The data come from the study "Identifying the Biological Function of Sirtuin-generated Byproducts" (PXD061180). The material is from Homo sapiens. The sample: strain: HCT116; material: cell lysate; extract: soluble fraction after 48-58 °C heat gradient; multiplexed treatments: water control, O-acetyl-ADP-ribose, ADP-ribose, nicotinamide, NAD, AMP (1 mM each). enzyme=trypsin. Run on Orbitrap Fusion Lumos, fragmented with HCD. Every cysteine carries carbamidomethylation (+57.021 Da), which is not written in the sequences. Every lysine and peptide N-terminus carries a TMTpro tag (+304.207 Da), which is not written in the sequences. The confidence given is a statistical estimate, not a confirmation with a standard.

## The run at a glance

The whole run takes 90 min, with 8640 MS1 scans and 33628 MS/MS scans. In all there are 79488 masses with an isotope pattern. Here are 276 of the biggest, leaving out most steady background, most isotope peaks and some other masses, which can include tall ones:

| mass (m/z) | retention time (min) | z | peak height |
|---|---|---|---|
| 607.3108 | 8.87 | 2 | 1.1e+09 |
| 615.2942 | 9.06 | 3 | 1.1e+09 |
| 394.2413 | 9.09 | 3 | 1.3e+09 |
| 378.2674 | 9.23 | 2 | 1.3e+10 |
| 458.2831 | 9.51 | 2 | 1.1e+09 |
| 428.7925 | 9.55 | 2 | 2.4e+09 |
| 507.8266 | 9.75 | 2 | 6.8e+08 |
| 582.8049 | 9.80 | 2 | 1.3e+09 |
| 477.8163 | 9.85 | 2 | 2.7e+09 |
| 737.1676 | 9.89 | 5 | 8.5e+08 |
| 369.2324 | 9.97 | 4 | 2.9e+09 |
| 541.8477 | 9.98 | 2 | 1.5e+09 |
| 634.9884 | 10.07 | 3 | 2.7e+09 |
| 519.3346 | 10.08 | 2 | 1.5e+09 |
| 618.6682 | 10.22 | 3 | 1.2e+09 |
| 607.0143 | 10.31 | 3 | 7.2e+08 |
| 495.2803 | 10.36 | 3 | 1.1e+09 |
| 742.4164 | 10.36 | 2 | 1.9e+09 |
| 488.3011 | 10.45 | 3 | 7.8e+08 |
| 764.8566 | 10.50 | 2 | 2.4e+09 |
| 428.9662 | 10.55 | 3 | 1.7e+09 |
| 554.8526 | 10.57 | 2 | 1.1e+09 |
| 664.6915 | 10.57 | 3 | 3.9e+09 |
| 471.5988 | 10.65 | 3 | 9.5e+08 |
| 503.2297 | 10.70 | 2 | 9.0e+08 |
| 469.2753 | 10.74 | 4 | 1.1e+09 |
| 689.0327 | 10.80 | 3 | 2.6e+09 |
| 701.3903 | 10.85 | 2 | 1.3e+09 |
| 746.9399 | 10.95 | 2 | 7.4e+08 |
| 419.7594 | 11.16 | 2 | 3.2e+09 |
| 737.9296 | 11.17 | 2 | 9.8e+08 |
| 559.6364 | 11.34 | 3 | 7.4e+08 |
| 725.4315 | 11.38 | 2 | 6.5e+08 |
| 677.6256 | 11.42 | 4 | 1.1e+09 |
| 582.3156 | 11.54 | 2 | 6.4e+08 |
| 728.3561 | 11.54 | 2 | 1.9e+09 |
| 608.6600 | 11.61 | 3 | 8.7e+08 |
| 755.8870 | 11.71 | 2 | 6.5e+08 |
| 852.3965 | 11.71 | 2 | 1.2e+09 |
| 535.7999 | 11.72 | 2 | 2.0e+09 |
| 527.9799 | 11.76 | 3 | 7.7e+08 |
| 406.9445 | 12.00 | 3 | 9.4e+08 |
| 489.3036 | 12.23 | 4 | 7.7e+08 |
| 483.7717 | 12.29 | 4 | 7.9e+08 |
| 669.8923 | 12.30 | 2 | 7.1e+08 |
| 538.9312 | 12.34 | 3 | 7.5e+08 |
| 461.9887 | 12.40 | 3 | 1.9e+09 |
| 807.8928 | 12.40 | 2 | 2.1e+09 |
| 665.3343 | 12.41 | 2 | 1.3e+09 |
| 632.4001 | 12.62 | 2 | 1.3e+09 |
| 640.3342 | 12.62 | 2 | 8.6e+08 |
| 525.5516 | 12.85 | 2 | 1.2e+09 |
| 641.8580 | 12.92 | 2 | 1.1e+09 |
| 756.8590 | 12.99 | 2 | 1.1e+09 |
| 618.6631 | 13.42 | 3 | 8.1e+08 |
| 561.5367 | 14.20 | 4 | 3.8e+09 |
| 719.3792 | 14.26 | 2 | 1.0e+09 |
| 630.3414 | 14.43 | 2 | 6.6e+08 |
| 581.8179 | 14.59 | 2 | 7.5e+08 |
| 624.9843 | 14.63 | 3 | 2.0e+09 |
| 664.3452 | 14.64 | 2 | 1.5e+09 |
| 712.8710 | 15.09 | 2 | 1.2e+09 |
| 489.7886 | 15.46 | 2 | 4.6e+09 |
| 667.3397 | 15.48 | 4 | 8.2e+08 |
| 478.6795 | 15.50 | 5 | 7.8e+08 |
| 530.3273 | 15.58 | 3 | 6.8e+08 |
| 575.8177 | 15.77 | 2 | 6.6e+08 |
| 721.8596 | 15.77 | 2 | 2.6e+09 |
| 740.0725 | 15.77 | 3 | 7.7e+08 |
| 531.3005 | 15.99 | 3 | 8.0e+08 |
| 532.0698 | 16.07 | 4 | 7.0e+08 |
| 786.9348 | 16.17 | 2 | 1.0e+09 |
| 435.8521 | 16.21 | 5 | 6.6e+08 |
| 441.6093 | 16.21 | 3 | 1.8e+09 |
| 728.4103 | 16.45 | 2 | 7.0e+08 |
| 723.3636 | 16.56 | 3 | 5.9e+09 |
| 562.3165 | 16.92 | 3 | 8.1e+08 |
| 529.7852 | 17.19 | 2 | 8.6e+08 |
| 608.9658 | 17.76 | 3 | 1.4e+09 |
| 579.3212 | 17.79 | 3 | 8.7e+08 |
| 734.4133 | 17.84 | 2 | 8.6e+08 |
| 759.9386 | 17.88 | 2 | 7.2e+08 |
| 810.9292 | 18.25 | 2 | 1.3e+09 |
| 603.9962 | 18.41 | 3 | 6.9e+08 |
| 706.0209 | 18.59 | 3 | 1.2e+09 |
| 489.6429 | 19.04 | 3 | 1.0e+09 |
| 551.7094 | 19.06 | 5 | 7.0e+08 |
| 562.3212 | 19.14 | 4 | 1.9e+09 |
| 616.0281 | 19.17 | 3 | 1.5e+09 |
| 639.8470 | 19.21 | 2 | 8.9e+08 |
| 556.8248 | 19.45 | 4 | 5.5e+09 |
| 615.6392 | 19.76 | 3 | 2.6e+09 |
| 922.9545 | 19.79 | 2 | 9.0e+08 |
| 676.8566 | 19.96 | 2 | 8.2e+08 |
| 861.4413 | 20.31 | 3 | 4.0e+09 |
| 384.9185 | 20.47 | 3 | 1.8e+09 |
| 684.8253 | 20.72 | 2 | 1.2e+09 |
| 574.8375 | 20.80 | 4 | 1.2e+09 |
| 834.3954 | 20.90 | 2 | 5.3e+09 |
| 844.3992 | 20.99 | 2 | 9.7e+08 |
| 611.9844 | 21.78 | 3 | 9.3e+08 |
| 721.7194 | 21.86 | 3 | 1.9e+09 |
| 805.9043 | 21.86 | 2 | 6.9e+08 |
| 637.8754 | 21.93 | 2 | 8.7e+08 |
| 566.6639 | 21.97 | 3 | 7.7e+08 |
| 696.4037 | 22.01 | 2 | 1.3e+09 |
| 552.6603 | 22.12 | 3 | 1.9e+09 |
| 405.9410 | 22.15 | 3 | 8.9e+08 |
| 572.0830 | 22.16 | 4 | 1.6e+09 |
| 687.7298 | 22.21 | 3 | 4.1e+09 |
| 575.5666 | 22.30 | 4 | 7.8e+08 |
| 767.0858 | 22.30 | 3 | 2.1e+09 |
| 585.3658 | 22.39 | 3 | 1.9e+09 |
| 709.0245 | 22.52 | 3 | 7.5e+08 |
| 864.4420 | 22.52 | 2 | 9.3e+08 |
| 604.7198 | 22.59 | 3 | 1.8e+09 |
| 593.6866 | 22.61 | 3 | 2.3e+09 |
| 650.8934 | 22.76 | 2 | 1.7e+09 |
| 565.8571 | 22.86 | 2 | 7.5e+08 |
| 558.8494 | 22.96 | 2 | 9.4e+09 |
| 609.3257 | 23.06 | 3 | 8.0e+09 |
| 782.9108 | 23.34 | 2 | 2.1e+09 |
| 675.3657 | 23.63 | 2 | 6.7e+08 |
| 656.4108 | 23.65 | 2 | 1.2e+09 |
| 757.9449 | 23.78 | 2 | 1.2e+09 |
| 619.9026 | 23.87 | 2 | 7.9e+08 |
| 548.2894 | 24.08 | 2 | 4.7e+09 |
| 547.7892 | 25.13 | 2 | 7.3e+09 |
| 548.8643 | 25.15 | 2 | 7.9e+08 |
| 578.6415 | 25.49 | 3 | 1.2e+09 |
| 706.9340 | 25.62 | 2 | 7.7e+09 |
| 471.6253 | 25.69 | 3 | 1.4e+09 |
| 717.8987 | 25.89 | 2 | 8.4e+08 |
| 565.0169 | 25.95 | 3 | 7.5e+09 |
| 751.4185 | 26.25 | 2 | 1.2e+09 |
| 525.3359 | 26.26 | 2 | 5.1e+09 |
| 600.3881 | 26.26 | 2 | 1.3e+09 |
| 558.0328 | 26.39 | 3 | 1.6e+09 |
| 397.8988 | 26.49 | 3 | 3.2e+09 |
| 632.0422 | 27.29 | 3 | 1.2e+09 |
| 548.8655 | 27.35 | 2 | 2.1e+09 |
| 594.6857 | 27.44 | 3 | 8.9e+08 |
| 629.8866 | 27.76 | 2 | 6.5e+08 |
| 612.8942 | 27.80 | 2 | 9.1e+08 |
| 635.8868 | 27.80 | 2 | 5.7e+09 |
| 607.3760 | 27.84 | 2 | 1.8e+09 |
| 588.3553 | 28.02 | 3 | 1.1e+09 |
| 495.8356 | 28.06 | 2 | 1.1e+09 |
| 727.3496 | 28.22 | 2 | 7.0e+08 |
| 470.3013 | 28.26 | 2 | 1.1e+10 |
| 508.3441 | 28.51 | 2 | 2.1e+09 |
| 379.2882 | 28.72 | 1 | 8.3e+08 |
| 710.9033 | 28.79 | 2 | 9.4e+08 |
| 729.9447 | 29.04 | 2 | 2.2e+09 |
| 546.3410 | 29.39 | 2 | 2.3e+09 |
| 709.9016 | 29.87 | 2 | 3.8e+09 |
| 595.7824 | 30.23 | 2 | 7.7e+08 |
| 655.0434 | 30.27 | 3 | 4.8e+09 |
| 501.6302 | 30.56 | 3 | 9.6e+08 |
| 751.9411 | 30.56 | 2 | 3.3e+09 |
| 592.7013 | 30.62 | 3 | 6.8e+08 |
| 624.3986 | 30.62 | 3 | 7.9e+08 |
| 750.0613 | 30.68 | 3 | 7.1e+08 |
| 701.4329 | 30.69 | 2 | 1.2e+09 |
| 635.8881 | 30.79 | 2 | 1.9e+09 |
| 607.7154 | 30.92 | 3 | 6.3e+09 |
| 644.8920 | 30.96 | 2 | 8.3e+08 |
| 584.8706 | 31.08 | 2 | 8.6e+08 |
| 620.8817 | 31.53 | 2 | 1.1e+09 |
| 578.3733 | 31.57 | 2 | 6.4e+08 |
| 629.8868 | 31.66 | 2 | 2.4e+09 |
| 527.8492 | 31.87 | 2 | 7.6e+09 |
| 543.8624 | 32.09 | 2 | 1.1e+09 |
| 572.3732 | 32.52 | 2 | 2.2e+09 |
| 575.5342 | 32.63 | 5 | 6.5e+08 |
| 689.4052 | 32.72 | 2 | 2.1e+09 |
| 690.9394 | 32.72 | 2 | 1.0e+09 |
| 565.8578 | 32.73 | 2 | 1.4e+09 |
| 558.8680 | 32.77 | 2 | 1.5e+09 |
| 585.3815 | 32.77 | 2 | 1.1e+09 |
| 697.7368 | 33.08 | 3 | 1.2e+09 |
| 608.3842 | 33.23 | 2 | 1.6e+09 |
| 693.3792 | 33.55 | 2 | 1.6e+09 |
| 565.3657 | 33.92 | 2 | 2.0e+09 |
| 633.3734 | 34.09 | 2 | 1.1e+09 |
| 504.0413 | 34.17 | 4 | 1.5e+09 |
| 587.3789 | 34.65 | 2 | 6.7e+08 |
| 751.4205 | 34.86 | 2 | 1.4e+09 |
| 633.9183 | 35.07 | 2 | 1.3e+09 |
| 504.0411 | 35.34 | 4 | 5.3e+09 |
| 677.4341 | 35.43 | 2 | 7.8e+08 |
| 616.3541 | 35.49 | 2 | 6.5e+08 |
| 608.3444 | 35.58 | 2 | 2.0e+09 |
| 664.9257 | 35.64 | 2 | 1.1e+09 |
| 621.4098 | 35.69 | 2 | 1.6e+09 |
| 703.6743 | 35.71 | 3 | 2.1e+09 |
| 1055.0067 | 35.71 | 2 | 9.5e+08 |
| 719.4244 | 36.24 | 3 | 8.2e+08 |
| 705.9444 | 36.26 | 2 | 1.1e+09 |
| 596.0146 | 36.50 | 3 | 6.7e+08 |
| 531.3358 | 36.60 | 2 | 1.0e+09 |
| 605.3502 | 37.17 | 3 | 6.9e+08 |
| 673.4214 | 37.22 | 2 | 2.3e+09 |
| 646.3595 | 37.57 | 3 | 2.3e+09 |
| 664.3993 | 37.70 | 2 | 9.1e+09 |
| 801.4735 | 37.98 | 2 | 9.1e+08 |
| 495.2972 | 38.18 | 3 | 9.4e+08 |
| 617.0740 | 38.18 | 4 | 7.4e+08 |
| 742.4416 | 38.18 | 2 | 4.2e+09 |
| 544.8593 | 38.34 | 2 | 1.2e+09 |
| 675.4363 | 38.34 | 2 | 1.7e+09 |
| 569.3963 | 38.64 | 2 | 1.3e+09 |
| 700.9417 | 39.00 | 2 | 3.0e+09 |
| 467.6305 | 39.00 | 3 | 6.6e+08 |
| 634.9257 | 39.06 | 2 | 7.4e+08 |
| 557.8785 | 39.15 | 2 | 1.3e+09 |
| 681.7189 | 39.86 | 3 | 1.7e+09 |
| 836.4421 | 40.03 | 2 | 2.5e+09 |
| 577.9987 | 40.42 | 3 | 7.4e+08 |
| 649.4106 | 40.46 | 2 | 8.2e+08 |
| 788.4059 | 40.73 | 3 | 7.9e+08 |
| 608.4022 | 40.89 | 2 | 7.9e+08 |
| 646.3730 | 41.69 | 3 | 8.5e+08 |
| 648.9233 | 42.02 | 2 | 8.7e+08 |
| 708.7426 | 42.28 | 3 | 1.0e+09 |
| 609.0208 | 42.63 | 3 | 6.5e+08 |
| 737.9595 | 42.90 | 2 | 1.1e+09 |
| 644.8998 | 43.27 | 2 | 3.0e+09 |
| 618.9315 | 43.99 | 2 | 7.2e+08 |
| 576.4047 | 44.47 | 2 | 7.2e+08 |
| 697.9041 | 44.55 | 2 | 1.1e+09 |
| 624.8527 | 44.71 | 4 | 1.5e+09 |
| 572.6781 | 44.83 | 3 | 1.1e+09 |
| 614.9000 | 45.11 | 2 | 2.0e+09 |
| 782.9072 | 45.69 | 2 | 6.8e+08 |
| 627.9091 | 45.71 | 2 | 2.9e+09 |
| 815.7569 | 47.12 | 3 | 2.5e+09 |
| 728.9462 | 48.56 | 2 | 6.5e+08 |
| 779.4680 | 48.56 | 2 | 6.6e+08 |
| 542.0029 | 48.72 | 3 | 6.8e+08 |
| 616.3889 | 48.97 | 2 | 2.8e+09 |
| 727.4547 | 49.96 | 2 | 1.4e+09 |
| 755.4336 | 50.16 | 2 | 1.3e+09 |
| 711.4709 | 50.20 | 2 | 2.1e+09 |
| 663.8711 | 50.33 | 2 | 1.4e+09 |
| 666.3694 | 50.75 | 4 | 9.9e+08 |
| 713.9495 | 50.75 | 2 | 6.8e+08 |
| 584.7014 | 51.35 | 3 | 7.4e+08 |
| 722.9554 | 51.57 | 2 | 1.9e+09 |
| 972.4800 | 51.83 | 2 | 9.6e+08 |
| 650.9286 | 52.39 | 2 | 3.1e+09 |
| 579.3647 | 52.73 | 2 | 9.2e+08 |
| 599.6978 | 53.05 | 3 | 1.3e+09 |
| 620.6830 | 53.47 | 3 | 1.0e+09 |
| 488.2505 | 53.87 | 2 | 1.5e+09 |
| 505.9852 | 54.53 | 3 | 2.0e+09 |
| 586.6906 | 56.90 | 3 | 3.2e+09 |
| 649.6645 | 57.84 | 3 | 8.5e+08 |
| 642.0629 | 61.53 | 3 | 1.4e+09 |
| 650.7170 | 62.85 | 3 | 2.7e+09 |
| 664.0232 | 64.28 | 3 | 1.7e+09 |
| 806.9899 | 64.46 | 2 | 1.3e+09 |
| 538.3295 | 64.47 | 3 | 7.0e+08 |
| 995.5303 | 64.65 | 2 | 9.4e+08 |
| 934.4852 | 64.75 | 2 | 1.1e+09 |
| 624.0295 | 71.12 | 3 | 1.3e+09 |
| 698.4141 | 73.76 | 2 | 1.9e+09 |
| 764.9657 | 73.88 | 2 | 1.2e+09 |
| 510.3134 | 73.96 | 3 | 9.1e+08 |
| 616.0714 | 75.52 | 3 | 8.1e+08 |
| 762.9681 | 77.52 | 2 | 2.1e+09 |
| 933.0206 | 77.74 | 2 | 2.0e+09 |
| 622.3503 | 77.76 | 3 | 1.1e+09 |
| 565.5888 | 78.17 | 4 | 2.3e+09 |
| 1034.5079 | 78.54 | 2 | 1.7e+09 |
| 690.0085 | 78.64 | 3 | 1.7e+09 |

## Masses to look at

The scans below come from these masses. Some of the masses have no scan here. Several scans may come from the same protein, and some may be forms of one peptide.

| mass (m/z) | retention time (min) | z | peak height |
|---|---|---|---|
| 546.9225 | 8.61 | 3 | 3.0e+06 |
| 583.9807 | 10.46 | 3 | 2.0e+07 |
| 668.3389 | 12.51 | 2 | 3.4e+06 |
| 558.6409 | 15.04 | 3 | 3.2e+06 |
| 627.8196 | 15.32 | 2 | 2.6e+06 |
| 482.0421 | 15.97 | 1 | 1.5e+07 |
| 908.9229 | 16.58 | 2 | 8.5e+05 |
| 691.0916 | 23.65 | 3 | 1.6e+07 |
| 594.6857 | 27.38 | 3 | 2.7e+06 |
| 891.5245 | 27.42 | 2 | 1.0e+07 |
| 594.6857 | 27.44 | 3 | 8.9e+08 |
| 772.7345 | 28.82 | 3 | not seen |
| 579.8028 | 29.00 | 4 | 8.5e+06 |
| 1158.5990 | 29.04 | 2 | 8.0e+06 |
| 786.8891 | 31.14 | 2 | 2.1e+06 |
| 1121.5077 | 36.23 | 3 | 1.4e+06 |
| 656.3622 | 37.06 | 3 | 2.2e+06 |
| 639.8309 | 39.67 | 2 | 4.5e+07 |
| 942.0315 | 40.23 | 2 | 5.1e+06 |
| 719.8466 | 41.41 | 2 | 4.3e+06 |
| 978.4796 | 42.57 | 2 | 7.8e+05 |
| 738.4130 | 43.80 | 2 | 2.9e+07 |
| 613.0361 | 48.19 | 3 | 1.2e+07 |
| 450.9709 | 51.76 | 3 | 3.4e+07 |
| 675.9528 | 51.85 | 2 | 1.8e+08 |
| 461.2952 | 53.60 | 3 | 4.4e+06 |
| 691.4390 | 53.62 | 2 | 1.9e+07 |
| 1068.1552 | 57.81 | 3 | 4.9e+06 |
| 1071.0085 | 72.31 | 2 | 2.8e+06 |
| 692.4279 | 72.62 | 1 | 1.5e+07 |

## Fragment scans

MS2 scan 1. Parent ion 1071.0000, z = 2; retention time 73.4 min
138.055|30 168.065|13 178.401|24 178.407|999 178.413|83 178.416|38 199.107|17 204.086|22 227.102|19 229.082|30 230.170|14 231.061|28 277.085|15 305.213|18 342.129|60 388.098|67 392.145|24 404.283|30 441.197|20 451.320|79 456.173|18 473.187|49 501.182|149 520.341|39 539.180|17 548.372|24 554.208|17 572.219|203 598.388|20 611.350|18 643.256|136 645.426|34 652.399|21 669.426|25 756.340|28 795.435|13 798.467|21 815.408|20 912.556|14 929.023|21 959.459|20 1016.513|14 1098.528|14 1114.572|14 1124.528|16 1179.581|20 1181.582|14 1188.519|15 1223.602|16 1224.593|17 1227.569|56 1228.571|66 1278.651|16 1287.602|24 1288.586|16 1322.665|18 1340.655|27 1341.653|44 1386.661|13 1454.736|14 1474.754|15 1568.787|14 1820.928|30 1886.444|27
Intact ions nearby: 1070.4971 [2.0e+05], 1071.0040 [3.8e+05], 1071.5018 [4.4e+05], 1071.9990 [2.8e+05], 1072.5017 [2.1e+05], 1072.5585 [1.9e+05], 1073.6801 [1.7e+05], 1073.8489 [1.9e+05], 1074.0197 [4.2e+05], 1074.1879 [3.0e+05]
Marked peaks: 305.213 intact tag, 404.283 b1, 652.399 b3, 1098.528 b7, 1227.569 b8, 1228.571 b8 iso1, 1340.655 b9, 1341.653 b9 iso1
First choice: VTFSEDDEIINPEDVD
ID confidence: 40%
Next best: other (60%)
Protein: Nuclear inhibitor of protein phosphatase 1 (PPP1R8, Q12972), if the peptide is right

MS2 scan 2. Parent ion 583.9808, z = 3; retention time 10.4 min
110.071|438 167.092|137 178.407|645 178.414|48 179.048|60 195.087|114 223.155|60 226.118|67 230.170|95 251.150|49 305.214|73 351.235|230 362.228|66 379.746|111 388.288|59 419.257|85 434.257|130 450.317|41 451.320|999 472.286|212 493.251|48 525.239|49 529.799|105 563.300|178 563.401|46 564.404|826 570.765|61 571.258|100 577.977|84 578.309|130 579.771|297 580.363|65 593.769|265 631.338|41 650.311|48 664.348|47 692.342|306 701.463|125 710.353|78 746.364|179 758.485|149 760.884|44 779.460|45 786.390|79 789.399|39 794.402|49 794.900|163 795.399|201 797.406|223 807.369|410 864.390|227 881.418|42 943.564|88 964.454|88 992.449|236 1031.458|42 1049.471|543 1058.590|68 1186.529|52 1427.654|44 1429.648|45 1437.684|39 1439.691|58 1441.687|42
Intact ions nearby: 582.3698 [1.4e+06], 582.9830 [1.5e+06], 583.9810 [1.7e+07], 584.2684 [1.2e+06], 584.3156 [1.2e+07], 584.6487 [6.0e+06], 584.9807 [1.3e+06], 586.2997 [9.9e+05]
Marked peaks: 110.071 imm. H, 167.092 GH-CO internal, 195.087 GH internal, 223.155 HL-CO internal, 251.150 HL internal, 305.214 intact tag, 351.235 y3²⁺, 379.746 y4²⁺, 434.257 b1, 451.320 y1, 472.286 y6²⁺, 529.799 y7²⁺, 563.300 b2, 564.404 y2, 577.977 precursor-H2O³⁺, 578.309 precursor-NH3³⁺, 593.769 b8²⁺, 650.311 b9²⁺, 664.348 a3, 692.342 b3, 701.463 y3, 758.485 y4, 807.369 b4, 864.390 b5, 943.564 y6, 964.454 a6, 992.449 b6, 1031.458 b7-H2O, 1049.471 b7, 1058.590 y7, 1186.529 b8
First choice: EEEN(deam)GQGHLK
ID confidence: 99%
Protein: Phosphorylated adapter RNA export protein (PHAX, Q9H814)

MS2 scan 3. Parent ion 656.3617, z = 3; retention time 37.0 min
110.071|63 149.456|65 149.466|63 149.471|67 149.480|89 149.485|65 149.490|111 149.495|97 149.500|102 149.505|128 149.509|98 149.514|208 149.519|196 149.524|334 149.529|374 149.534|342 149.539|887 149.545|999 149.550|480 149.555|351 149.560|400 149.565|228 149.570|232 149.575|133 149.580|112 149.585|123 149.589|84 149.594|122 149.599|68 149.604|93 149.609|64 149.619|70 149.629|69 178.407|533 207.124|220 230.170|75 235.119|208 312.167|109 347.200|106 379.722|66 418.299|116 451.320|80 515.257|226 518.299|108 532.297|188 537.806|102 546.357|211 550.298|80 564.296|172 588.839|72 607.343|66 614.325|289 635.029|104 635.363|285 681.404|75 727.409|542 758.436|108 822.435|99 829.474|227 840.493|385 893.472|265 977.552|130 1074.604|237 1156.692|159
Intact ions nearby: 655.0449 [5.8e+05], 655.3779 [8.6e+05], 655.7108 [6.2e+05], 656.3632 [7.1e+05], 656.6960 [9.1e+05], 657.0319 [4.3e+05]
Marked peaks: 110.071 imm. H, 312.167 y3-NH3, 418.299 b1, 515.257 y5, 537.806 y10²⁺, 546.357 b2, 564.296 b7²⁺, 614.325 y6, 635.029 precursor-CH4SO³⁺, 727.409 y7, 758.436 b4-CH4SO, 822.435 b4, 829.474 b5-CH4SO, 840.493 y8, 893.472 b5, 977.552 y9, 1074.604 y10
First choice: LQM(ox)EAPHIIVGT(fo)PGR
ID confidence: 85%
Next best: other (15%)
Protein: Eukaryotic initiation factor 4A-I (EIF4A1, P60842)

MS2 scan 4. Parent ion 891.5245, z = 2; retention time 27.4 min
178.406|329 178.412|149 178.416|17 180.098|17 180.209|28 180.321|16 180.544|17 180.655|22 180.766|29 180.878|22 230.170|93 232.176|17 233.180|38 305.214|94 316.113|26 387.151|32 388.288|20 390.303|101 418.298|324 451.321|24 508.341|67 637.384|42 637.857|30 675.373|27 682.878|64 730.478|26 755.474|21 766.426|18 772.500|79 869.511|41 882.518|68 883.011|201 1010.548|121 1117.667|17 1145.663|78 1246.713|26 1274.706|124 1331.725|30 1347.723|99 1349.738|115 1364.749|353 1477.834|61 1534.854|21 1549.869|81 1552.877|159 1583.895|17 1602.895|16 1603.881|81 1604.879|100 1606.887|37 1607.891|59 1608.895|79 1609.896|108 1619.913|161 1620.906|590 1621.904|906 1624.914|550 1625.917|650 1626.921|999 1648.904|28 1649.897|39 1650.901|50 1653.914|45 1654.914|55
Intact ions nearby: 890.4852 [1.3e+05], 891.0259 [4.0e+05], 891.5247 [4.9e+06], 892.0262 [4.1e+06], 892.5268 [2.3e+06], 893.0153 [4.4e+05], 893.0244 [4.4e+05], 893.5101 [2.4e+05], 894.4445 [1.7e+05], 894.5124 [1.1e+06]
Marked peaks: 305.214 intact tag, 316.113 EEG internal, 390.303 a1, 418.298 b1, 451.321 y1, 508.341 y2, 637.384 y3, 637.857 b8²⁺, 682.878 y9²⁺, 755.474 b4-NH3, 766.426 y4, 772.500 b4, 882.518 precursor-H2O²⁺, 883.011 precursor-NH3²⁺, 1010.548 y6, 1117.667 a7, 1145.663 b7, 1246.713 a8, 1274.706 b8, 1331.725 b9, 1347.723 y9-NH3, 1364.749 y9
First choice: IPTRPFEEGK
ID confidence: 99%
Protein: Golgi reassembly-stacking protein 2 (GORASP2, Q9H8Y8)

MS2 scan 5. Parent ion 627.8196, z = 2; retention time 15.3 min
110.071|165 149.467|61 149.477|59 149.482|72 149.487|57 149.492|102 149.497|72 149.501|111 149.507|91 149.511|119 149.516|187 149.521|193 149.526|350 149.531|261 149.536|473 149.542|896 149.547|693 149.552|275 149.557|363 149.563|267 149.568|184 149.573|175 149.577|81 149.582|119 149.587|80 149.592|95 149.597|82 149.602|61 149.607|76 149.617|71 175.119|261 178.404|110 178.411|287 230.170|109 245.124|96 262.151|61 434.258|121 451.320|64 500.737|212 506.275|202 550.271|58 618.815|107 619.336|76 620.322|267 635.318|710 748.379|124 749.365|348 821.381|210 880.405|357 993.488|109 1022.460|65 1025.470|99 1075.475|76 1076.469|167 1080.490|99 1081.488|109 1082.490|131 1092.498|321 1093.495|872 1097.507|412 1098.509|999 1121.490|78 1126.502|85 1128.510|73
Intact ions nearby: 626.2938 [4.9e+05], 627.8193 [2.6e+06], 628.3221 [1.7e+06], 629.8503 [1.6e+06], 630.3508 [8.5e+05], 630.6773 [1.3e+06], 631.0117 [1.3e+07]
Marked peaks: 175.119 y1, 245.124 y2-NH3, 262.151 y2, 434.258 b1, 506.275 y4, 618.815 precursor-H2O²⁺, 620.322 b3, 635.318 y5, 749.365 b4, 821.381 y7, 880.405 b5, 993.488 b6
First choice: EADEMLSR
ID confidence: 99%
Protein: Eukaryotic initiation factor 4A-I (EIF4A1, P60842) (or a close relative)

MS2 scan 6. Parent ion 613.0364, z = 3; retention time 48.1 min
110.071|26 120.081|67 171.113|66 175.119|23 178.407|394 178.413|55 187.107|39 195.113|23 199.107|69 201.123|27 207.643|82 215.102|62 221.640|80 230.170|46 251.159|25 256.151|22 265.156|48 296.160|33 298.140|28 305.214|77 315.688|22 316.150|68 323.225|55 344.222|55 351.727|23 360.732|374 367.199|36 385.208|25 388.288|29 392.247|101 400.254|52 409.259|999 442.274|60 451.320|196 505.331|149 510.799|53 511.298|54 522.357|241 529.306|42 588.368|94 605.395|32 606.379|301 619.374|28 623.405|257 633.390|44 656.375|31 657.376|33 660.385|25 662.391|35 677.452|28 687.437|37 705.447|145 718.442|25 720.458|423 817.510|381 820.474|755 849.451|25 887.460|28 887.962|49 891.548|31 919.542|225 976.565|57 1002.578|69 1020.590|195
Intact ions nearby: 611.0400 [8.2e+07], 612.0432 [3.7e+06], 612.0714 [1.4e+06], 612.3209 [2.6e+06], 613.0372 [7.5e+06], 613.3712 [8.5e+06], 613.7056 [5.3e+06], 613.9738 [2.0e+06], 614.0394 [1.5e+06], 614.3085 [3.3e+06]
Marked peaks: 171.113 TP-CO internal, 187.107 VD-CO internal, 195.113 PP internal, 199.107 TP internal, 201.123 TV internal, 215.102 VD internal, 296.160 TPP internal, 298.140 TVD-H2O internal, 305.214 intact tag, 316.150 TVD internal, 351.727 y4-H2O²⁺, 360.732 y4²⁺, 367.199 PPTA internal, 392.247 b1, 400.254 y5-H2O²⁺, 409.259 y5²⁺, 451.320 y1, 505.331 b2, 522.357 y2, 588.368 b3-H2O, 605.395 y3-H2O, 606.379 b3, 623.405 y3, 677.452 a4, 687.437 b4-H2O, 705.447 b4, 720.458 y4, 817.510 y5, 820.474 b5, 891.548 a6, 919.542 b6, 1002.578 b7-H2O, 1020.590 b7
First choice: SLTVDVTPPTAK
ID confidence: 99%
Protein: Golgi reassembly-stacking protein 2 (GORASP2, Q9H8Y8)

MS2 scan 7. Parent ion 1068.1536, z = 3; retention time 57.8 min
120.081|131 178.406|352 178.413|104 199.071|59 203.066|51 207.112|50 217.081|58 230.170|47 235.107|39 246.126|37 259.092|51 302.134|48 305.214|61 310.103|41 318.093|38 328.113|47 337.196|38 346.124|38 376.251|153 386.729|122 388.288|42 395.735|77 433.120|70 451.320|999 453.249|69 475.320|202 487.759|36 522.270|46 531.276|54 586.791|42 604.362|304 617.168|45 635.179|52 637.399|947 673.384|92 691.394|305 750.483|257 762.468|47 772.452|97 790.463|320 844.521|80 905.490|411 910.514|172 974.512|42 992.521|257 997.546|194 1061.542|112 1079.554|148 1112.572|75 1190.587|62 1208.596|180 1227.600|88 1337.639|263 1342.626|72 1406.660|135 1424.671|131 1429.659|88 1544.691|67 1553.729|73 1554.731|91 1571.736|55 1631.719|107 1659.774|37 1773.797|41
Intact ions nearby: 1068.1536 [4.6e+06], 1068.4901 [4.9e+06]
Marked peaks: 120.081 imm. F, 199.071 ES-H2O internal, 203.066 DS internal, 207.112 SF-CO internal, 217.081 ES internal, 235.107 SF internal, 259.092 EE internal, 302.134 SVD internal, 305.214 intact tag, 318.093 DSD internal, 328.113 SEE-H2O internal, 346.124 SEE internal, 376.251 b1, 433.120 DSDD internal, 451.320 y1, 475.320 b2, 604.362 b3, 637.399 y2, 673.384 b4-H2O, 691.394 b4, 750.483 y3, 762.468 a5, 772.452 b5-H2O, 790.463 b5, 905.490 b6, 910.514 y4, 974.512 b7-H2O, 992.521 b7, 997.546 y5, 1061.542 b8-H2O, 1079.554 b8, 1112.572 y6, 1190.587 b9-H2O, 1208.596 b9, 1227.600 y7, 1337.639 b10, 1342.626 y8, 1406.660 b11-H2O, 1424.671 b11, 1429.659 y9, 1544.691 y10, 1553.729 b12-H2O, 1554.731 b12-H2O iso1, 1571.736 b12, 1631.719 y11, 1773.797 b14
First choice: AVESVDSSEESFSDSDDDSCLWK
ID confidence: 99%
Protein: Phosphorylated adapter RNA export protein (PHAX, Q9H814)

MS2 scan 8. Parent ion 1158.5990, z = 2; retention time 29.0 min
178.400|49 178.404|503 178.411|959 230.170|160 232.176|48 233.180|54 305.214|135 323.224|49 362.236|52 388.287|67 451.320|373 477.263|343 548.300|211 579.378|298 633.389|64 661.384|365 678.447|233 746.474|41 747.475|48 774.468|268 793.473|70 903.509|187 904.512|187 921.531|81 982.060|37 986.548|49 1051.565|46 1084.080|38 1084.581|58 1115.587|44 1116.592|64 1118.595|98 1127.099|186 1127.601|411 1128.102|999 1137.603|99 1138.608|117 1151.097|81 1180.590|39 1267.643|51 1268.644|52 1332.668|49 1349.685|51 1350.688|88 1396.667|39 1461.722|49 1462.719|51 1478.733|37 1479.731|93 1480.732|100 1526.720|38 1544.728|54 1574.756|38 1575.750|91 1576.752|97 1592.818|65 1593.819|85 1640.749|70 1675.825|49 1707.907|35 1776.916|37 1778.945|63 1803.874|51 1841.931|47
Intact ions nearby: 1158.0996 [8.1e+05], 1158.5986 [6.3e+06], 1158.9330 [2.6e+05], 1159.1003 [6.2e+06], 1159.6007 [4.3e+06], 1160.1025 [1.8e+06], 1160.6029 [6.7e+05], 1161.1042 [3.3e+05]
Marked peaks: 305.214 intact tag, 362.236 b1, 451.320 y1, 477.263 b2, 548.300 b3, 579.378 y2, 633.389 a4, 661.384 b4, 678.447 y3, 746.474 a5, 774.468 b5, 793.473 y4, 903.509 b6, 904.512 y5-NH3, 921.531 y5, 986.548 b7-CH4SO, 1115.587 b8-CH4SO, 1137.603 y7, 1138.608 y7 iso1, 1349.685 y9-CH4SO, 1396.667 y9-NH3, 1478.733 y10-CH4SO, 1574.756 b12-CH4SO
First choice: GDALIEM(ox)ESEQDVQK
ID confidence: 99%
Protein: G-rich sequence factor 1 (GRSF1, Q12849)

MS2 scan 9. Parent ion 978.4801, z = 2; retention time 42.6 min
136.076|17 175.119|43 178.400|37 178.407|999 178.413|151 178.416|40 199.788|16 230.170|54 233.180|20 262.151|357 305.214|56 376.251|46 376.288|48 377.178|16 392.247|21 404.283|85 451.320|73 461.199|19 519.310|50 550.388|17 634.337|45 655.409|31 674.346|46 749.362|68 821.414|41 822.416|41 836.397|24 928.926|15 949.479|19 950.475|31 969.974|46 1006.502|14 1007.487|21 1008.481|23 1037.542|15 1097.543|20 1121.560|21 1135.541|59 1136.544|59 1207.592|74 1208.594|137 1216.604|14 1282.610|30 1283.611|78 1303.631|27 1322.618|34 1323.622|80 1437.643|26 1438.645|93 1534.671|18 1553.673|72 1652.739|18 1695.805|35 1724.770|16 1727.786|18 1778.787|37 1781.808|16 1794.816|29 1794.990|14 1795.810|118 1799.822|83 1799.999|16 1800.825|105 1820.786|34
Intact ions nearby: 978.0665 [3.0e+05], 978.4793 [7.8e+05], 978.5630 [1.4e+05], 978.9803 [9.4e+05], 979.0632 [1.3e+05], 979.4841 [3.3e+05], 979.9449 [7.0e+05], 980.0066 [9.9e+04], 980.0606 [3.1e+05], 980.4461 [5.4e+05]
Marked peaks: 175.119 y1, 262.151 y2, 305.214 intact tag, 376.288 a1, 377.178 y3, 404.283 b1, 461.199 y4-NH3, 519.310 b2, 634.337 b3, 674.346 y6, 749.362 b4, 821.414 y7, 822.416 y7 iso1, 836.397 b5, 949.479 b6, 969.974 precursor-NH3²⁺, 1006.502 b7, 1007.487 y9, 1008.481 y9 iso1, 1135.541 b8, 1136.544 b8 iso1, 1207.592 y11, 1282.610 b9, 1322.618 y12, 1437.643 y13, 1534.671 y14-H2O
First choice: VDDDSLGEFPVTN(deam)SR
ID confidence: 99%
Protein: Zinc finger protein ubi-d4 (DPF2, Q92785)

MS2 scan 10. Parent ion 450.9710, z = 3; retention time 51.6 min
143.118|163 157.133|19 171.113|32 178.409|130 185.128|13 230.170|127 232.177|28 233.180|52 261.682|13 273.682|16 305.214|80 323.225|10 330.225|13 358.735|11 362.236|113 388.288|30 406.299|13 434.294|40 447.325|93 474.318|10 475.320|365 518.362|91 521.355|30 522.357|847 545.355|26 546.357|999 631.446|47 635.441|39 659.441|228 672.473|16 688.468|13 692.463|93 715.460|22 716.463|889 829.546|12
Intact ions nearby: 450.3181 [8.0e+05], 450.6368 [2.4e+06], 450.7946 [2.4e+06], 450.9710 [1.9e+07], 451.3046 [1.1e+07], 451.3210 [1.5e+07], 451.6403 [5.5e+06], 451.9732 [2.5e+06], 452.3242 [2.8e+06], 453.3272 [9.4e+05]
Marked peaks: 143.118 LG-CO internal, 157.133 LA-CO internal, 171.113 LG internal, 185.128 LA internal, 261.682 y2²⁺, 305.214 intact tag, 362.236 b1, 434.294 y1-NH3, 447.325 a2, 475.320 b2, 518.362 a3, 522.357 y2, 546.357 b3, 631.446 a4, 635.441 y3, 659.441 b4, 688.468 a5, 692.463 y4, 716.463 b5, 829.546 b6
First choice: GLALGIAK
ID confidence: 99%
Protein: Glutathione synthetase (GSS, P48637)

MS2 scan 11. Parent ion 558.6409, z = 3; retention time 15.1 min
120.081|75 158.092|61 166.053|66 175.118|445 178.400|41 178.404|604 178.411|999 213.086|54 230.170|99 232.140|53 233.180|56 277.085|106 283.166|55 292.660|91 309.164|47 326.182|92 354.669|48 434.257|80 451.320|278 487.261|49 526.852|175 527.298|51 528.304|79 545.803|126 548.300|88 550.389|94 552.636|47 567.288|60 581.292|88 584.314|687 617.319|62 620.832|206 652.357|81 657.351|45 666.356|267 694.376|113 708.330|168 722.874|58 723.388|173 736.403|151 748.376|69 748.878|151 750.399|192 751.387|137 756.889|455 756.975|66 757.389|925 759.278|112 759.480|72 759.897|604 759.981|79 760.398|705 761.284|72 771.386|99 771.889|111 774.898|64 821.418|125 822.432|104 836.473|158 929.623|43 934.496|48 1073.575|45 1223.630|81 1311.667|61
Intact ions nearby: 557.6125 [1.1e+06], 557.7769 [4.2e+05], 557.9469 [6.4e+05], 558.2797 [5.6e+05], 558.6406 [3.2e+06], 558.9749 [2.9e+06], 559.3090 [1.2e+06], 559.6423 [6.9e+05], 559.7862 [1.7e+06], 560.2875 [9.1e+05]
Marked peaks: 158.092 y1-NH3, 175.118 y1, 292.660 y6²⁺, 326.182 y3-NH3, 434.257 b1, 487.261 y5, 545.803 b6²⁺, 548.300 b2, 552.636 precursor-H2O³⁺, 567.288 y6-NH3, 584.314 y6, 620.832 y11²⁺, 657.351 b9-H2O²⁺, 666.356 b9²⁺, 708.330 b3, 723.388 y7-NH3, 750.399 b11²⁺, 821.418 b4, 836.473 y8-NH3, 934.496 b5, 1073.575 b6-NH3, 1223.630 y11-NH3
First choice: ENCLLRPGSPAR
ID confidence: 99%
Protein: Glutathione synthetase (GSS, P48637)

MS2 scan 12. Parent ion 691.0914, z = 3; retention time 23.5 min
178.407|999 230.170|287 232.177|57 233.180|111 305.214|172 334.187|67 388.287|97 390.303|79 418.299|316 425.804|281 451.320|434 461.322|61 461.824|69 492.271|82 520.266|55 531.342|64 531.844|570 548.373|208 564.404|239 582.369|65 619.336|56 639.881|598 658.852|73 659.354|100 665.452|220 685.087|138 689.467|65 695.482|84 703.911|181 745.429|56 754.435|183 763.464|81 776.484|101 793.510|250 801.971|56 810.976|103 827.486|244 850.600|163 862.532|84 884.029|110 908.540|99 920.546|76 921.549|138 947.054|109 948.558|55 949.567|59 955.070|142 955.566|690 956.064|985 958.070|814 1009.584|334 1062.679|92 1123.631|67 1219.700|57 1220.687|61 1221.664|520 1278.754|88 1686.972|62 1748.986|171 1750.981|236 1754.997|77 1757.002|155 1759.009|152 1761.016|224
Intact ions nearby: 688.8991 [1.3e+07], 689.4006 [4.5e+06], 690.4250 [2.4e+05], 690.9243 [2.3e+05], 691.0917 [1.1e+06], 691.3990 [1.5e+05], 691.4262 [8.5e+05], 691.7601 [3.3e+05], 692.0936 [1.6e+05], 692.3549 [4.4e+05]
Marked peaks: 305.214 intact tag, 390.303 a1, 418.299 b1, 425.804 b2²⁺, 451.320 y1, 531.844 b4²⁺, 564.404 y2, 582.369 b5²⁺, 639.881 b6²⁺, 665.452 y3, 685.087 precursor-H2O³⁺, 703.911 b7²⁺, 745.429 b8-H2O²⁺, 754.435 b8²⁺, 776.484 y4-NH3, 793.510 y4, 801.971 b9-H2O²⁺, 810.976 b9²⁺, 827.486 y9²⁺, 850.600 b2, 908.540 y5, 1009.584 y6, 1062.679 b4, 1221.664 y8, 1278.754 b6
First choice: IKPDTDQTLK
ID confidence: 99%
Protein: Zinc finger protein ubi-d4 (DPF2, Q92785)

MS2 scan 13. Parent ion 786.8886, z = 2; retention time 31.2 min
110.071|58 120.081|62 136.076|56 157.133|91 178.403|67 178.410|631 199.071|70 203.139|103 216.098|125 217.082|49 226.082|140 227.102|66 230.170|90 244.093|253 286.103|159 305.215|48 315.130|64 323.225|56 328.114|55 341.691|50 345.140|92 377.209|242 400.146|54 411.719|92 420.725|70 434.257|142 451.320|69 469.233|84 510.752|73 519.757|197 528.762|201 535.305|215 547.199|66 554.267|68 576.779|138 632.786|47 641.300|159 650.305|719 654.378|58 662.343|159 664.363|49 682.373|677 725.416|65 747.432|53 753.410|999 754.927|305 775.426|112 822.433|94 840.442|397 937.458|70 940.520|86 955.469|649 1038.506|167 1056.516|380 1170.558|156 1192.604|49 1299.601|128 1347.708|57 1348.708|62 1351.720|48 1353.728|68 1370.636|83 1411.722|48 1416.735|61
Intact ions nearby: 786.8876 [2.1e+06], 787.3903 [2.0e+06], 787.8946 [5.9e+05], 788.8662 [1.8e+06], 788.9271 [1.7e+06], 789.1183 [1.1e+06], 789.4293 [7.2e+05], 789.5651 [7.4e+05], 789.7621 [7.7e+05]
Marked peaks: 120.081 imm. F, 199.071 DT-H2O internal, 203.139 y2, 216.098 TN internal, 217.082 DT internal, 226.082 NE-H2O internal, 244.093 NE internal, 305.215 intact tag, 315.130 NEA internal, 345.140 TNE internal, 434.257 b1, 535.305 b2, 654.378 a3, 664.363 b3-H2O, 682.373 b3, 725.416 a4, 753.410 b4, 822.433 b5-H2O, 840.442 b5, 937.458 b6-H2O, 955.469 b6, 1038.506 b7-H2O, 1056.516 b7, 1170.558 b8, 1299.601 b9, 1370.636 b10
First choice: ETFASDTNEALA
ID confidence: 99%
Protein: Phosphorylated adapter RNA export protein (PHAX, Q9H814)

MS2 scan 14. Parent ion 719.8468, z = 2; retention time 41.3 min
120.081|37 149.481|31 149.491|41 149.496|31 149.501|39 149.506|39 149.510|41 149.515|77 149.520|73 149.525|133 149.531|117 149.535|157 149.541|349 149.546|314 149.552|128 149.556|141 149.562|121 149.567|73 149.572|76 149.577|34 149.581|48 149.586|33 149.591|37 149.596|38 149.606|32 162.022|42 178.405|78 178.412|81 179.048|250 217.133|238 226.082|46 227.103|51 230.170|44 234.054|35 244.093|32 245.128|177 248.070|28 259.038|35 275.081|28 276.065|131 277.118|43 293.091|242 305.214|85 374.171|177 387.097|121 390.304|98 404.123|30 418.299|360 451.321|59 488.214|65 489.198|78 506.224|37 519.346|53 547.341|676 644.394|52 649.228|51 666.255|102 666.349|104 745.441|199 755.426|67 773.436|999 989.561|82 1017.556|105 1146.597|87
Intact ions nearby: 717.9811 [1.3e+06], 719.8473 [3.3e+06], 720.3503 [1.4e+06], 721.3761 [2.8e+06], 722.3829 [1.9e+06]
Marked peaks: 120.081 imm. F, 179.048 y1, 217.133 PF-CO internal, 226.082 EN-H2O internal, 227.103 EP internal, 244.093 EN internal, 245.128 PF internal, 275.081 y2-H2O, 276.065 y2-NH3, 277.118 FE internal, 293.091 y2, 305.214 intact tag, 374.171 EPF internal, 390.304 a1, 404.123 y3-H2O, 418.299 b1, 488.214 PFEN internal, 519.346 a2, 547.341 b2, 644.394 b3, 649.228 y5-NH3, 666.255 y5, 745.441 a4, 755.426 b4-H2O, 773.436 b4, 989.561 a6, 1017.556 b6, 1146.597 b7
First choice: IEPEPFENC
ID confidence: 99%
Protein: Glutathione synthetase (GSS, P48637)

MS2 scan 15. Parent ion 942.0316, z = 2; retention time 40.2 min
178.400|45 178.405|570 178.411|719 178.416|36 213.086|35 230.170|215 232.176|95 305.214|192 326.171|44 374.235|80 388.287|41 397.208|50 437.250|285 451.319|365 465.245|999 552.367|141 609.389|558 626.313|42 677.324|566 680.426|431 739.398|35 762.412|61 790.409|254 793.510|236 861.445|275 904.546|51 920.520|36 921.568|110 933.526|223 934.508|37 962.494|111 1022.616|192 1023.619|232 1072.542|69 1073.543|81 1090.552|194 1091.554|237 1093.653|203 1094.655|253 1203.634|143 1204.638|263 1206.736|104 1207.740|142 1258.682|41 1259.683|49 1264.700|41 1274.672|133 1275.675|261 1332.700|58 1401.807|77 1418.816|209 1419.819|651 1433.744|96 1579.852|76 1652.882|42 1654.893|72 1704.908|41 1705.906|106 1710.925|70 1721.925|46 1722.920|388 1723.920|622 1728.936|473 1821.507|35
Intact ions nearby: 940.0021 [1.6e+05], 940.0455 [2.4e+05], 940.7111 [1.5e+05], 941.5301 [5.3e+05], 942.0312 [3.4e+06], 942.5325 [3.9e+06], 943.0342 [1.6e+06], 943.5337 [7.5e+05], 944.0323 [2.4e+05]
Marked peaks: 213.086 PD internal, 305.214 intact tag, 326.171 PDI internal, 397.208 PDIA internal, 437.250 a1, 451.319 y1, 465.245 b1, 552.367 y2, 609.389 y3, 626.313 PDIATQ internal, 677.324 b3, 680.426 y4, 762.412 a4, 790.409 b4, 793.510 y5, 861.445 b5, 904.546 y6-NH3, 921.568 y6, 962.494 b6, 1022.616 y7, 1023.619 y7 iso1, 1072.542 b7-H2O, 1073.543 b7-H2O iso1, 1090.552 b7, 1091.554 b7 iso1, 1093.653 y8, 1094.655 y8 iso1, 1203.634 b8, 1206.736 y9, 1207.740 y9 iso1, 1274.672 b9, 1418.816 y11
First choice: CPDIATQLAGTK
ID confidence: 99%
Protein: Glutathione synthetase (GSS, P48637)

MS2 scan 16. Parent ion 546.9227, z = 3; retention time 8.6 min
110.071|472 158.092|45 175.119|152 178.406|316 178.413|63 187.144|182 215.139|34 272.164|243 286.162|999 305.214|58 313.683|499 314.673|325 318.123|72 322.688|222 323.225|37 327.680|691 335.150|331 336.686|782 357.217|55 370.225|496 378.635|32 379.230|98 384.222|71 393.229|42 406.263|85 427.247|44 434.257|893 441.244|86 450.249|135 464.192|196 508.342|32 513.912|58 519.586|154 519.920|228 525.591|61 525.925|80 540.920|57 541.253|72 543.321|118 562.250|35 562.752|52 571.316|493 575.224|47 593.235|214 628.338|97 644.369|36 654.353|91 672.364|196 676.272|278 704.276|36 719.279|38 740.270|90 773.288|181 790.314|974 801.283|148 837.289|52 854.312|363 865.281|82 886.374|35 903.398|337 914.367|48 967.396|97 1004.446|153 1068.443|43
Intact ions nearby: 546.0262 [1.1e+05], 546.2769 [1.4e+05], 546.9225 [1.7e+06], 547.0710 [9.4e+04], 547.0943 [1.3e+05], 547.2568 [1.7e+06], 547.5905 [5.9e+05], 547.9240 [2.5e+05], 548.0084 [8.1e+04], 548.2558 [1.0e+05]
Marked peaks: 110.071 imm. H, 158.092 y1-NH3, 175.119 y1, 187.144 TI-CO internal, 215.139 TI internal, 286.162 b2²⁺, 305.214 intact tag, 318.123 y2-NH3, 327.680 b3-H2O²⁺, 335.150 y2, 336.686 b3²⁺, 384.222 b4-H2O²⁺, 393.229 b4²⁺, 406.263 a1, 434.257 b1, 441.244 b5-H2O²⁺, 450.249 b5²⁺, 464.192 y3, 525.591 precursor-CH4SO³⁺, 525.925 precursor-CH4SO³⁺ iso1, 540.920 precursor-H2O³⁺, 541.253 precursor-H2O³⁺ iso1, 543.321 a2, 571.316 b2, 575.224 y4-H2O, 593.235 y4, 644.369 a3, 654.353 b3-H2O, 672.364 b3, 676.272 y5-CH4SO, 740.270 y5, 790.314 y6-CH4SO, 837.289 y6-NH3, 854.312 y6, 903.398 y7-CH4SO, 967.396 y7, 1004.446 y8-CH4SO, 1068.443 y8
First choice: EHTINM(ox)EECR
ID confidence: 99%
Protein: Interferon-induced 35 kDa protein (IFI35, P80217)

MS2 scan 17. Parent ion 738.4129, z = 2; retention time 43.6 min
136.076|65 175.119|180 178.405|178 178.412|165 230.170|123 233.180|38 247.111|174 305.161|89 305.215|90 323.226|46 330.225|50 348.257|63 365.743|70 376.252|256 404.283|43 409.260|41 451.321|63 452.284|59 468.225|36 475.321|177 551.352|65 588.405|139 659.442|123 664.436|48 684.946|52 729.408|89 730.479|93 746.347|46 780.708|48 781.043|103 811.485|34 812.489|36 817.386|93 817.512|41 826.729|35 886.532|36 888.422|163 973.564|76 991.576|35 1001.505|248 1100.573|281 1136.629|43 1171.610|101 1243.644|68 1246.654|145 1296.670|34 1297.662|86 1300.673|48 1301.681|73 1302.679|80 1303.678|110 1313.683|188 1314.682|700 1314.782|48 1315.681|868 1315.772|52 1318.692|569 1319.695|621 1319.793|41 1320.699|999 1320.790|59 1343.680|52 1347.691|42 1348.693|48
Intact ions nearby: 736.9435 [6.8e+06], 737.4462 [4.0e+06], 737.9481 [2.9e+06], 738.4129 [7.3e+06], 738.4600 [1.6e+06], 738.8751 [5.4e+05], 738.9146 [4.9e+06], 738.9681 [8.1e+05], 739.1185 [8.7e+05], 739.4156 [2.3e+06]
Marked peaks: 136.076 imm. Y, 175.119 y1, 305.161 y2-NH3, 305.215 intact tag, 348.257 a1, 376.252 b1, 468.225 y3-NH3, 475.321 b2, 588.405 b3, 659.442 b4, 729.408 precursor-H2O²⁺, 730.479 b5, 746.347 y6, 817.386 y7, 817.512 b6, 886.532 b7-H2O, 888.422 y8, 973.564 b8-H2O, 991.576 b8, 1001.505 y9, 1100.573 y10, 1136.629 b9-H2O
First choice: AVLAASSSYFR
ID confidence: 99%
Protein: Nucleus accumbens-associated protein 1 (NACC1, Q96RE7)

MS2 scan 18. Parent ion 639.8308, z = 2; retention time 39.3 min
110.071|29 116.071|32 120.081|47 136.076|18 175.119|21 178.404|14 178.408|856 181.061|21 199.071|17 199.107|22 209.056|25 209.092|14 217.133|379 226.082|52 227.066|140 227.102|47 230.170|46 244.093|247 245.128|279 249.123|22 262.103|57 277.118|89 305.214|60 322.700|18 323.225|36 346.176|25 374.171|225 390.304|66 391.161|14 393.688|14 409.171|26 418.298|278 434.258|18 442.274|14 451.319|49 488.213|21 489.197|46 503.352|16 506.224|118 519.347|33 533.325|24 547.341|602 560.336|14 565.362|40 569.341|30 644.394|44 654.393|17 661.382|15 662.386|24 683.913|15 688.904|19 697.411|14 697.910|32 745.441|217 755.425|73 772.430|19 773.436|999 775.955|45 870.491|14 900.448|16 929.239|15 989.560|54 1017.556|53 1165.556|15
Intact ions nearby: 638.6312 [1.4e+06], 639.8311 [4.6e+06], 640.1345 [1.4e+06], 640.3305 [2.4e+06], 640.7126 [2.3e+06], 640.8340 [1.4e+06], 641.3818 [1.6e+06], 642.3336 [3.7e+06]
Compared with scan 14, this peptide measures about 160.03 Da lighter. The peaks in common include scan 14's b1, b2, b3, b4 and b6. Moved by the same mass: that scan's y5 to 506.224 (y4 here).
Marked peaks: 120.081 imm. F, 199.107 EP-CO internal, 209.092 EP-H2O internal, 217.133 PF-CO internal, 227.102 EP internal, 244.093 y2-H2O, 245.128 PF internal, 249.123 FE-CO internal, 262.103 y2, 277.118 FE internal, 305.214 intact tag, 374.171 EPF internal, 390.304 a1, 391.161 y3-H2O, 409.171 y3, 418.298 b1, 488.213 y4-H2O, 489.197 y4-NH3, 506.224 y4, 519.347 a2, 547.341 b2, 644.394 b3, 745.441 a4, 755.425 b4-H2O, 773.436 b4, 870.491 b5, 989.560 a6, 1017.556 b6
First choice: IEPEPFEN
ID confidence: 99%
Protein: Glutathione synthetase (GSS, P48637)

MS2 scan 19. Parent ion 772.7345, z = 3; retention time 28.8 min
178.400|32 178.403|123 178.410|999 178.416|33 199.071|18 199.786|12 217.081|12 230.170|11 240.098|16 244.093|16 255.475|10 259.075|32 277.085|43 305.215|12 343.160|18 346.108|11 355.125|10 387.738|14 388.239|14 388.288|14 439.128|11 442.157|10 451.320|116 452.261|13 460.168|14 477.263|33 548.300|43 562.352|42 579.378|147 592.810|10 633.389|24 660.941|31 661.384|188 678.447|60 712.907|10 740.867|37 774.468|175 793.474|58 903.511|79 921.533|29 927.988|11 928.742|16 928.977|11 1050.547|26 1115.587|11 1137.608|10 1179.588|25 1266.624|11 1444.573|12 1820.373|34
Same neutral mass as scan 8, at another charge and at about the same time. Shared peaks include scan 8's b5, b6, y1, y2, y3, y4, y5 and y7.
Marked peaks: 305.215 intact tag, 343.160 QDV internal, 388.239 y4-H2O²⁺, 451.320 y1, 452.261 y5-H2O²⁺, 460.168 SEQD internal, 477.263 b2, 548.300 b3, 562.352 y2-NH3, 579.378 y2, 633.389 a4, 661.384 b4, 678.447 y3, 774.468 b5, 793.474 y4, 903.511 b6, 921.533 y5, 1050.547 b7, 1115.587 b8-CH4SO, 1137.608 y7, 1179.588 b8, 1266.624 b9
First choice: GDALIEM(ox)ESEQDVQK
ID confidence: 99%
Protein: G-rich sequence factor 1 (GRSF1, Q12849)

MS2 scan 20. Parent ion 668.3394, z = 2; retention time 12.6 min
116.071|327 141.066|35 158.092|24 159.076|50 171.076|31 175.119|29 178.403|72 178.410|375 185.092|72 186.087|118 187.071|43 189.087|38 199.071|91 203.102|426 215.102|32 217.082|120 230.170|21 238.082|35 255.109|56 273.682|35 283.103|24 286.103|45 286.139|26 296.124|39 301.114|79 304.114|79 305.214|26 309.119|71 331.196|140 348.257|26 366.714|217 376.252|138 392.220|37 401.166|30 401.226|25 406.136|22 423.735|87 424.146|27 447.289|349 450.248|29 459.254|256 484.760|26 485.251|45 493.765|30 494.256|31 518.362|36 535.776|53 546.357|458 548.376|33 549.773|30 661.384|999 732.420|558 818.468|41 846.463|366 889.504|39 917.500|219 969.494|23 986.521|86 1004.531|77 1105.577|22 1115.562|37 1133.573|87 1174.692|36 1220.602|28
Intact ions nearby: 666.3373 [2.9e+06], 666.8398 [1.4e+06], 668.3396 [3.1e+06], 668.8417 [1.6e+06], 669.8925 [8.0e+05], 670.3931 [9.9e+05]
Marked peaks: 116.071 y1, 141.066 AS-H2O internal, 158.092 AN-CO internal, 159.076 AS internal, 185.092 y2-H2O, 186.087 AN internal, 187.071 DA internal, 189.087 SE-CO internal, 199.071 SE-H2O internal, 203.102 y2, 215.102 VD internal, 217.082 SE internal, 286.103 SES-H2O internal, 286.139 AVD internal, 301.114 DAN internal, 304.114 SES internal, 305.214 intact tag, 348.257 a1, 376.252 b1, 401.166 y4-H2O, 447.289 b2, 518.362 a3, 546.357 b3, 661.384 b4, 732.420 b5, 818.468 a6, 846.463 b6, 889.504 a7, 917.500 b7, 986.521 b8-H2O, 1004.531 b8, 1105.577 a9, 1115.562 b9-H2O, 1133.573 b9, 1220.602 b10
First choice: AAVDANASESP
ID confidence: 99%
Protein: Golgi reassembly-stacking protein 2 (GORASP2, Q9H8Y8)

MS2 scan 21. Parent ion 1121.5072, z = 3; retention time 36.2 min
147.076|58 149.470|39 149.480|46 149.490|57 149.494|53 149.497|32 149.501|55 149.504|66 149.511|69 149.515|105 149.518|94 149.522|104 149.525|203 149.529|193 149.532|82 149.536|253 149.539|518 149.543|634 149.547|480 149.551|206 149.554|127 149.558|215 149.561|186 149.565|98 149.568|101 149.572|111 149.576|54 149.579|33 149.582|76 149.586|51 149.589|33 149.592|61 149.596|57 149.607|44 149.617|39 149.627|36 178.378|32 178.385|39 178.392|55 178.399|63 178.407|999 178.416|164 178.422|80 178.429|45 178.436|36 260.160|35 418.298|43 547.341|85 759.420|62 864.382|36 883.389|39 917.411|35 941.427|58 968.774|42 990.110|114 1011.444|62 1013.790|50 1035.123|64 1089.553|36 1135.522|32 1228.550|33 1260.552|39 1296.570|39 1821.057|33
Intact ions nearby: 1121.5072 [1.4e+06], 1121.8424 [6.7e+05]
Marked peaks: 147.076 y1, 260.160 y2, 418.298 b1, 547.341 b2, 759.420 b4, 1260.552 b20²⁺
First choice: IEPDM(ox)M(ox)GVEHGFETASHEGEAGPSAEALQ
ID confidence: 60%
Next best: other (40%)
Protein: Nucleus accumbens-associated protein 1 (NACC1, Q96RE7), if the peptide is right

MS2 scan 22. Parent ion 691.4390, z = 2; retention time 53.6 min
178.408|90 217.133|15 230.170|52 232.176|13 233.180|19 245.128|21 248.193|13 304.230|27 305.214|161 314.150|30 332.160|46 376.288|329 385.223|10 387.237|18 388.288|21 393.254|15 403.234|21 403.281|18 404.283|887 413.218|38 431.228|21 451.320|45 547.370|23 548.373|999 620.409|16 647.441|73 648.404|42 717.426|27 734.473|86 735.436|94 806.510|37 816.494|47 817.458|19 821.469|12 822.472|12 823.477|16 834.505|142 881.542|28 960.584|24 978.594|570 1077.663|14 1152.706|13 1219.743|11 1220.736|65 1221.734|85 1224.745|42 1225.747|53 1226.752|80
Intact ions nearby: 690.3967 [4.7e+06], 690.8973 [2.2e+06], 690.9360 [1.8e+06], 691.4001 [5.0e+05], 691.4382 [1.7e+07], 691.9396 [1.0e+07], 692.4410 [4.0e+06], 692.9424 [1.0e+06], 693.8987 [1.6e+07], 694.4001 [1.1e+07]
Marked peaks: 217.133 PF-CO internal, 245.128 PF internal, 305.214 intact tag, 314.150 PFS-H2O internal, 332.160 PFS internal, 376.288 a1, 404.283 b1, 431.228 PFSV internal, 451.320 y1, 548.373 y2, 620.409 a3, 647.441 y3, 648.404 b3, 717.426 b4-H2O, 734.473 y4, 735.436 b4, 806.510 a5, 816.494 b5-H2O, 834.505 b5, 881.542 y5, 960.584 y6-H2O, 978.594 y6
First choice: VPFSVPK
ID confidence: 99%
Protein: Interferon-induced 35 kDa protein (IFI35, P80217)

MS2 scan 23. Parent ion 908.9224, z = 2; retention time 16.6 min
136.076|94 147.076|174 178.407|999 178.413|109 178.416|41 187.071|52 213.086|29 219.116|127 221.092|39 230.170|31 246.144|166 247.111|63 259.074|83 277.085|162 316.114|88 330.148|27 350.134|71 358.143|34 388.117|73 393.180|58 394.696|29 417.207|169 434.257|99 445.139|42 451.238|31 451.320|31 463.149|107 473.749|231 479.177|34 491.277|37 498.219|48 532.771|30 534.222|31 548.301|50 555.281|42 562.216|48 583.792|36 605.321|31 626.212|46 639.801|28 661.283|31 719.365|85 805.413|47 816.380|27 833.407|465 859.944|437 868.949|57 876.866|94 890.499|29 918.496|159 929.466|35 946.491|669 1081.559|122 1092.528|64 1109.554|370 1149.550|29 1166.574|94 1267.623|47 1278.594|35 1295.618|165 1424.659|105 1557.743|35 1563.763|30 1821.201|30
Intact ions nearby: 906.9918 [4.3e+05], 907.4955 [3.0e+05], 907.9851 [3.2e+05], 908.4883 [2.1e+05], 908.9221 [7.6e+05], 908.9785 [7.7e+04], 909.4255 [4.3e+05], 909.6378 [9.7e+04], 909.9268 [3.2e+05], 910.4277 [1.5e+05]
Marked peaks: 136.076 imm. Y, 147.076 y1, 187.071 GE internal, 219.116 M(ox)V-CO internal, 221.092 YG internal, 246.144 y2, 247.111 M(ox)V internal, 259.074 EM(ox)-H2O internal, 277.085 EM(ox) internal, 316.114 GEE internal, 350.134 YGE internal, 393.180 y3, 434.257 b1, 463.149 GEEM(ox) internal, 479.177 YGEE internal, 491.277 b2, 548.301 b3, 605.321 b4, 719.365 b5, 805.413 a6, 816.380 b6-NH3, 833.407 b6, 918.496 a7, 929.466 b7-NH3, 946.491 b7, 1081.559 a8, 1092.528 b8-NH3, 1109.554 b8, 1149.550 b9-NH3, 1166.574 b9, 1267.623 a10, 1278.594 b10-NH3, 1295.618 b10, 1424.659 b11
First choice: EGGGNNLYGEEM(ox)VQ
ID confidence: 99%
Protein: Glutathione synthetase (GSS, P48637)

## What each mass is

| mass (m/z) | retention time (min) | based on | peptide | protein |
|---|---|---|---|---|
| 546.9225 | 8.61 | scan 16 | EHTINM(ox)EECR | IFI35 |
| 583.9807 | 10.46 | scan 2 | EEEN(deam)GQGHLK | PHAX |
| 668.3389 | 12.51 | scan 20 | AAVDANASESP | GORASP2 |
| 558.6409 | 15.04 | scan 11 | ENCLLRPGSPAR | GSS |
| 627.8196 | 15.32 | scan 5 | EADEMLSR | EIF4A1 (or a close relative) |
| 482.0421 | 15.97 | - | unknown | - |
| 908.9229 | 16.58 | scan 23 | EGGGNNLYGEEM(ox)VQ | GSS |
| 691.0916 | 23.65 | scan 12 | IKPDTDQTLK | DPF2 |
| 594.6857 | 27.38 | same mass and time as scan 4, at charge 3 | IPTRPFEEGK | GORASP2 |
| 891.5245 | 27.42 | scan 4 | IPTRPFEEGK | GORASP2 |
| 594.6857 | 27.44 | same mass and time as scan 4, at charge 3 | IPTRPFEEGK | GORASP2 |
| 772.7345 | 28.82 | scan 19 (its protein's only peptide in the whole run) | GDALIEM(ox)ESEQDVQK | GRSF1 (rests on one peptide) |
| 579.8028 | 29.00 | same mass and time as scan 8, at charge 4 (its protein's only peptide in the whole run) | GDALIEM(ox)ESEQDVQK | GRSF1 (rests on one peptide) |
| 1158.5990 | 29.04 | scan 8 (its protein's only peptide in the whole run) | GDALIEM(ox)ESEQDVQK | GRSF1 (rests on one peptide) |
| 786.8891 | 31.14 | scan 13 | ETFASDTNEALA | PHAX |
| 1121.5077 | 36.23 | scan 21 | IEPDM(ox)M(ox)GVEHGFETASHEGEAGPSAEALQ (uncertain) | NACC1, if the peptide is right |
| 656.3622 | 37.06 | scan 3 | LQM(ox)EAPHIIVGT(fo)PGR | EIF4A1 |
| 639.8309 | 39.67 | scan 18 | IEPEPFEN | GSS |
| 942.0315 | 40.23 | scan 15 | CPDIATQLAGTK | GSS |
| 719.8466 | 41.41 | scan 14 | IEPEPFENC | GSS |
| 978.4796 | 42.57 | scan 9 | VDDDSLGEFPVTN(deam)SR | DPF2 |
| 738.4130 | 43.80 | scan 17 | AVLAASSSYFR | NACC1 |
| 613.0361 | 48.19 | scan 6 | SLTVDVTPPTAK | GORASP2 |
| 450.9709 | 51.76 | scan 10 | GLALGIAK | GSS |
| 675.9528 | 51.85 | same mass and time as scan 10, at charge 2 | GLALGIAK | GSS |
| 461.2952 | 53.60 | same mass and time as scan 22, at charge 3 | VPFSVPK | IFI35 |
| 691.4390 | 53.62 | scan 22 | VPFSVPK | IFI35 |
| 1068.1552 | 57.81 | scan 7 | AVESVDSSEESFSDSDDDSCLWK | PHAX |
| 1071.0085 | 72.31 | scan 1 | VTFSEDDEIINPEDVD (only a guess) | PPP1R8, if the peptide is right |
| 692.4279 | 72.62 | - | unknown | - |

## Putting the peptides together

- Scans 2, 7 and 13: 3 peptides of Phosphorylated adapter RNA export protein (PHAX, Q9H814). These scans cover residues 59-81, 189-198 and 352-363 of its 394 residues.
- Scans 3 and 5: 2 peptides of Eukaryotic initiation factor 4A-I (EIF4A1, P60842). These scans cover residues 147-161 and 183-190 of its 406 residues. 1 of the peptides could also come from a close relative.
- Scans 4, 6 and 20: 3 peptides of Golgi reassembly-stacking protein 2 (GORASP2, Q9H8Y8). These scans cover residues 202-211, 409-420 and 442-452 of its 452 residues.
- Scans 9 and 12: 2 peptides of Zinc finger protein ubi-d4 (DPF2, Q92785). These scans cover residues 98-107 and 138-152 of its 391 residues.
- Scans 10, 11, 14, 15, 18 and 23: 6 peptides of Glutathione synthetase (GSS, P48637). These scans cover residues 187-194, 294-305, 368-381 and 401-418 of its 474 residues.
- Scans 16 and 22: 2 peptides of Interferon-induced 35 kDa protein (IFI35, P80217). These scans cover residues 41-47 and 99-108 of its 286 residues.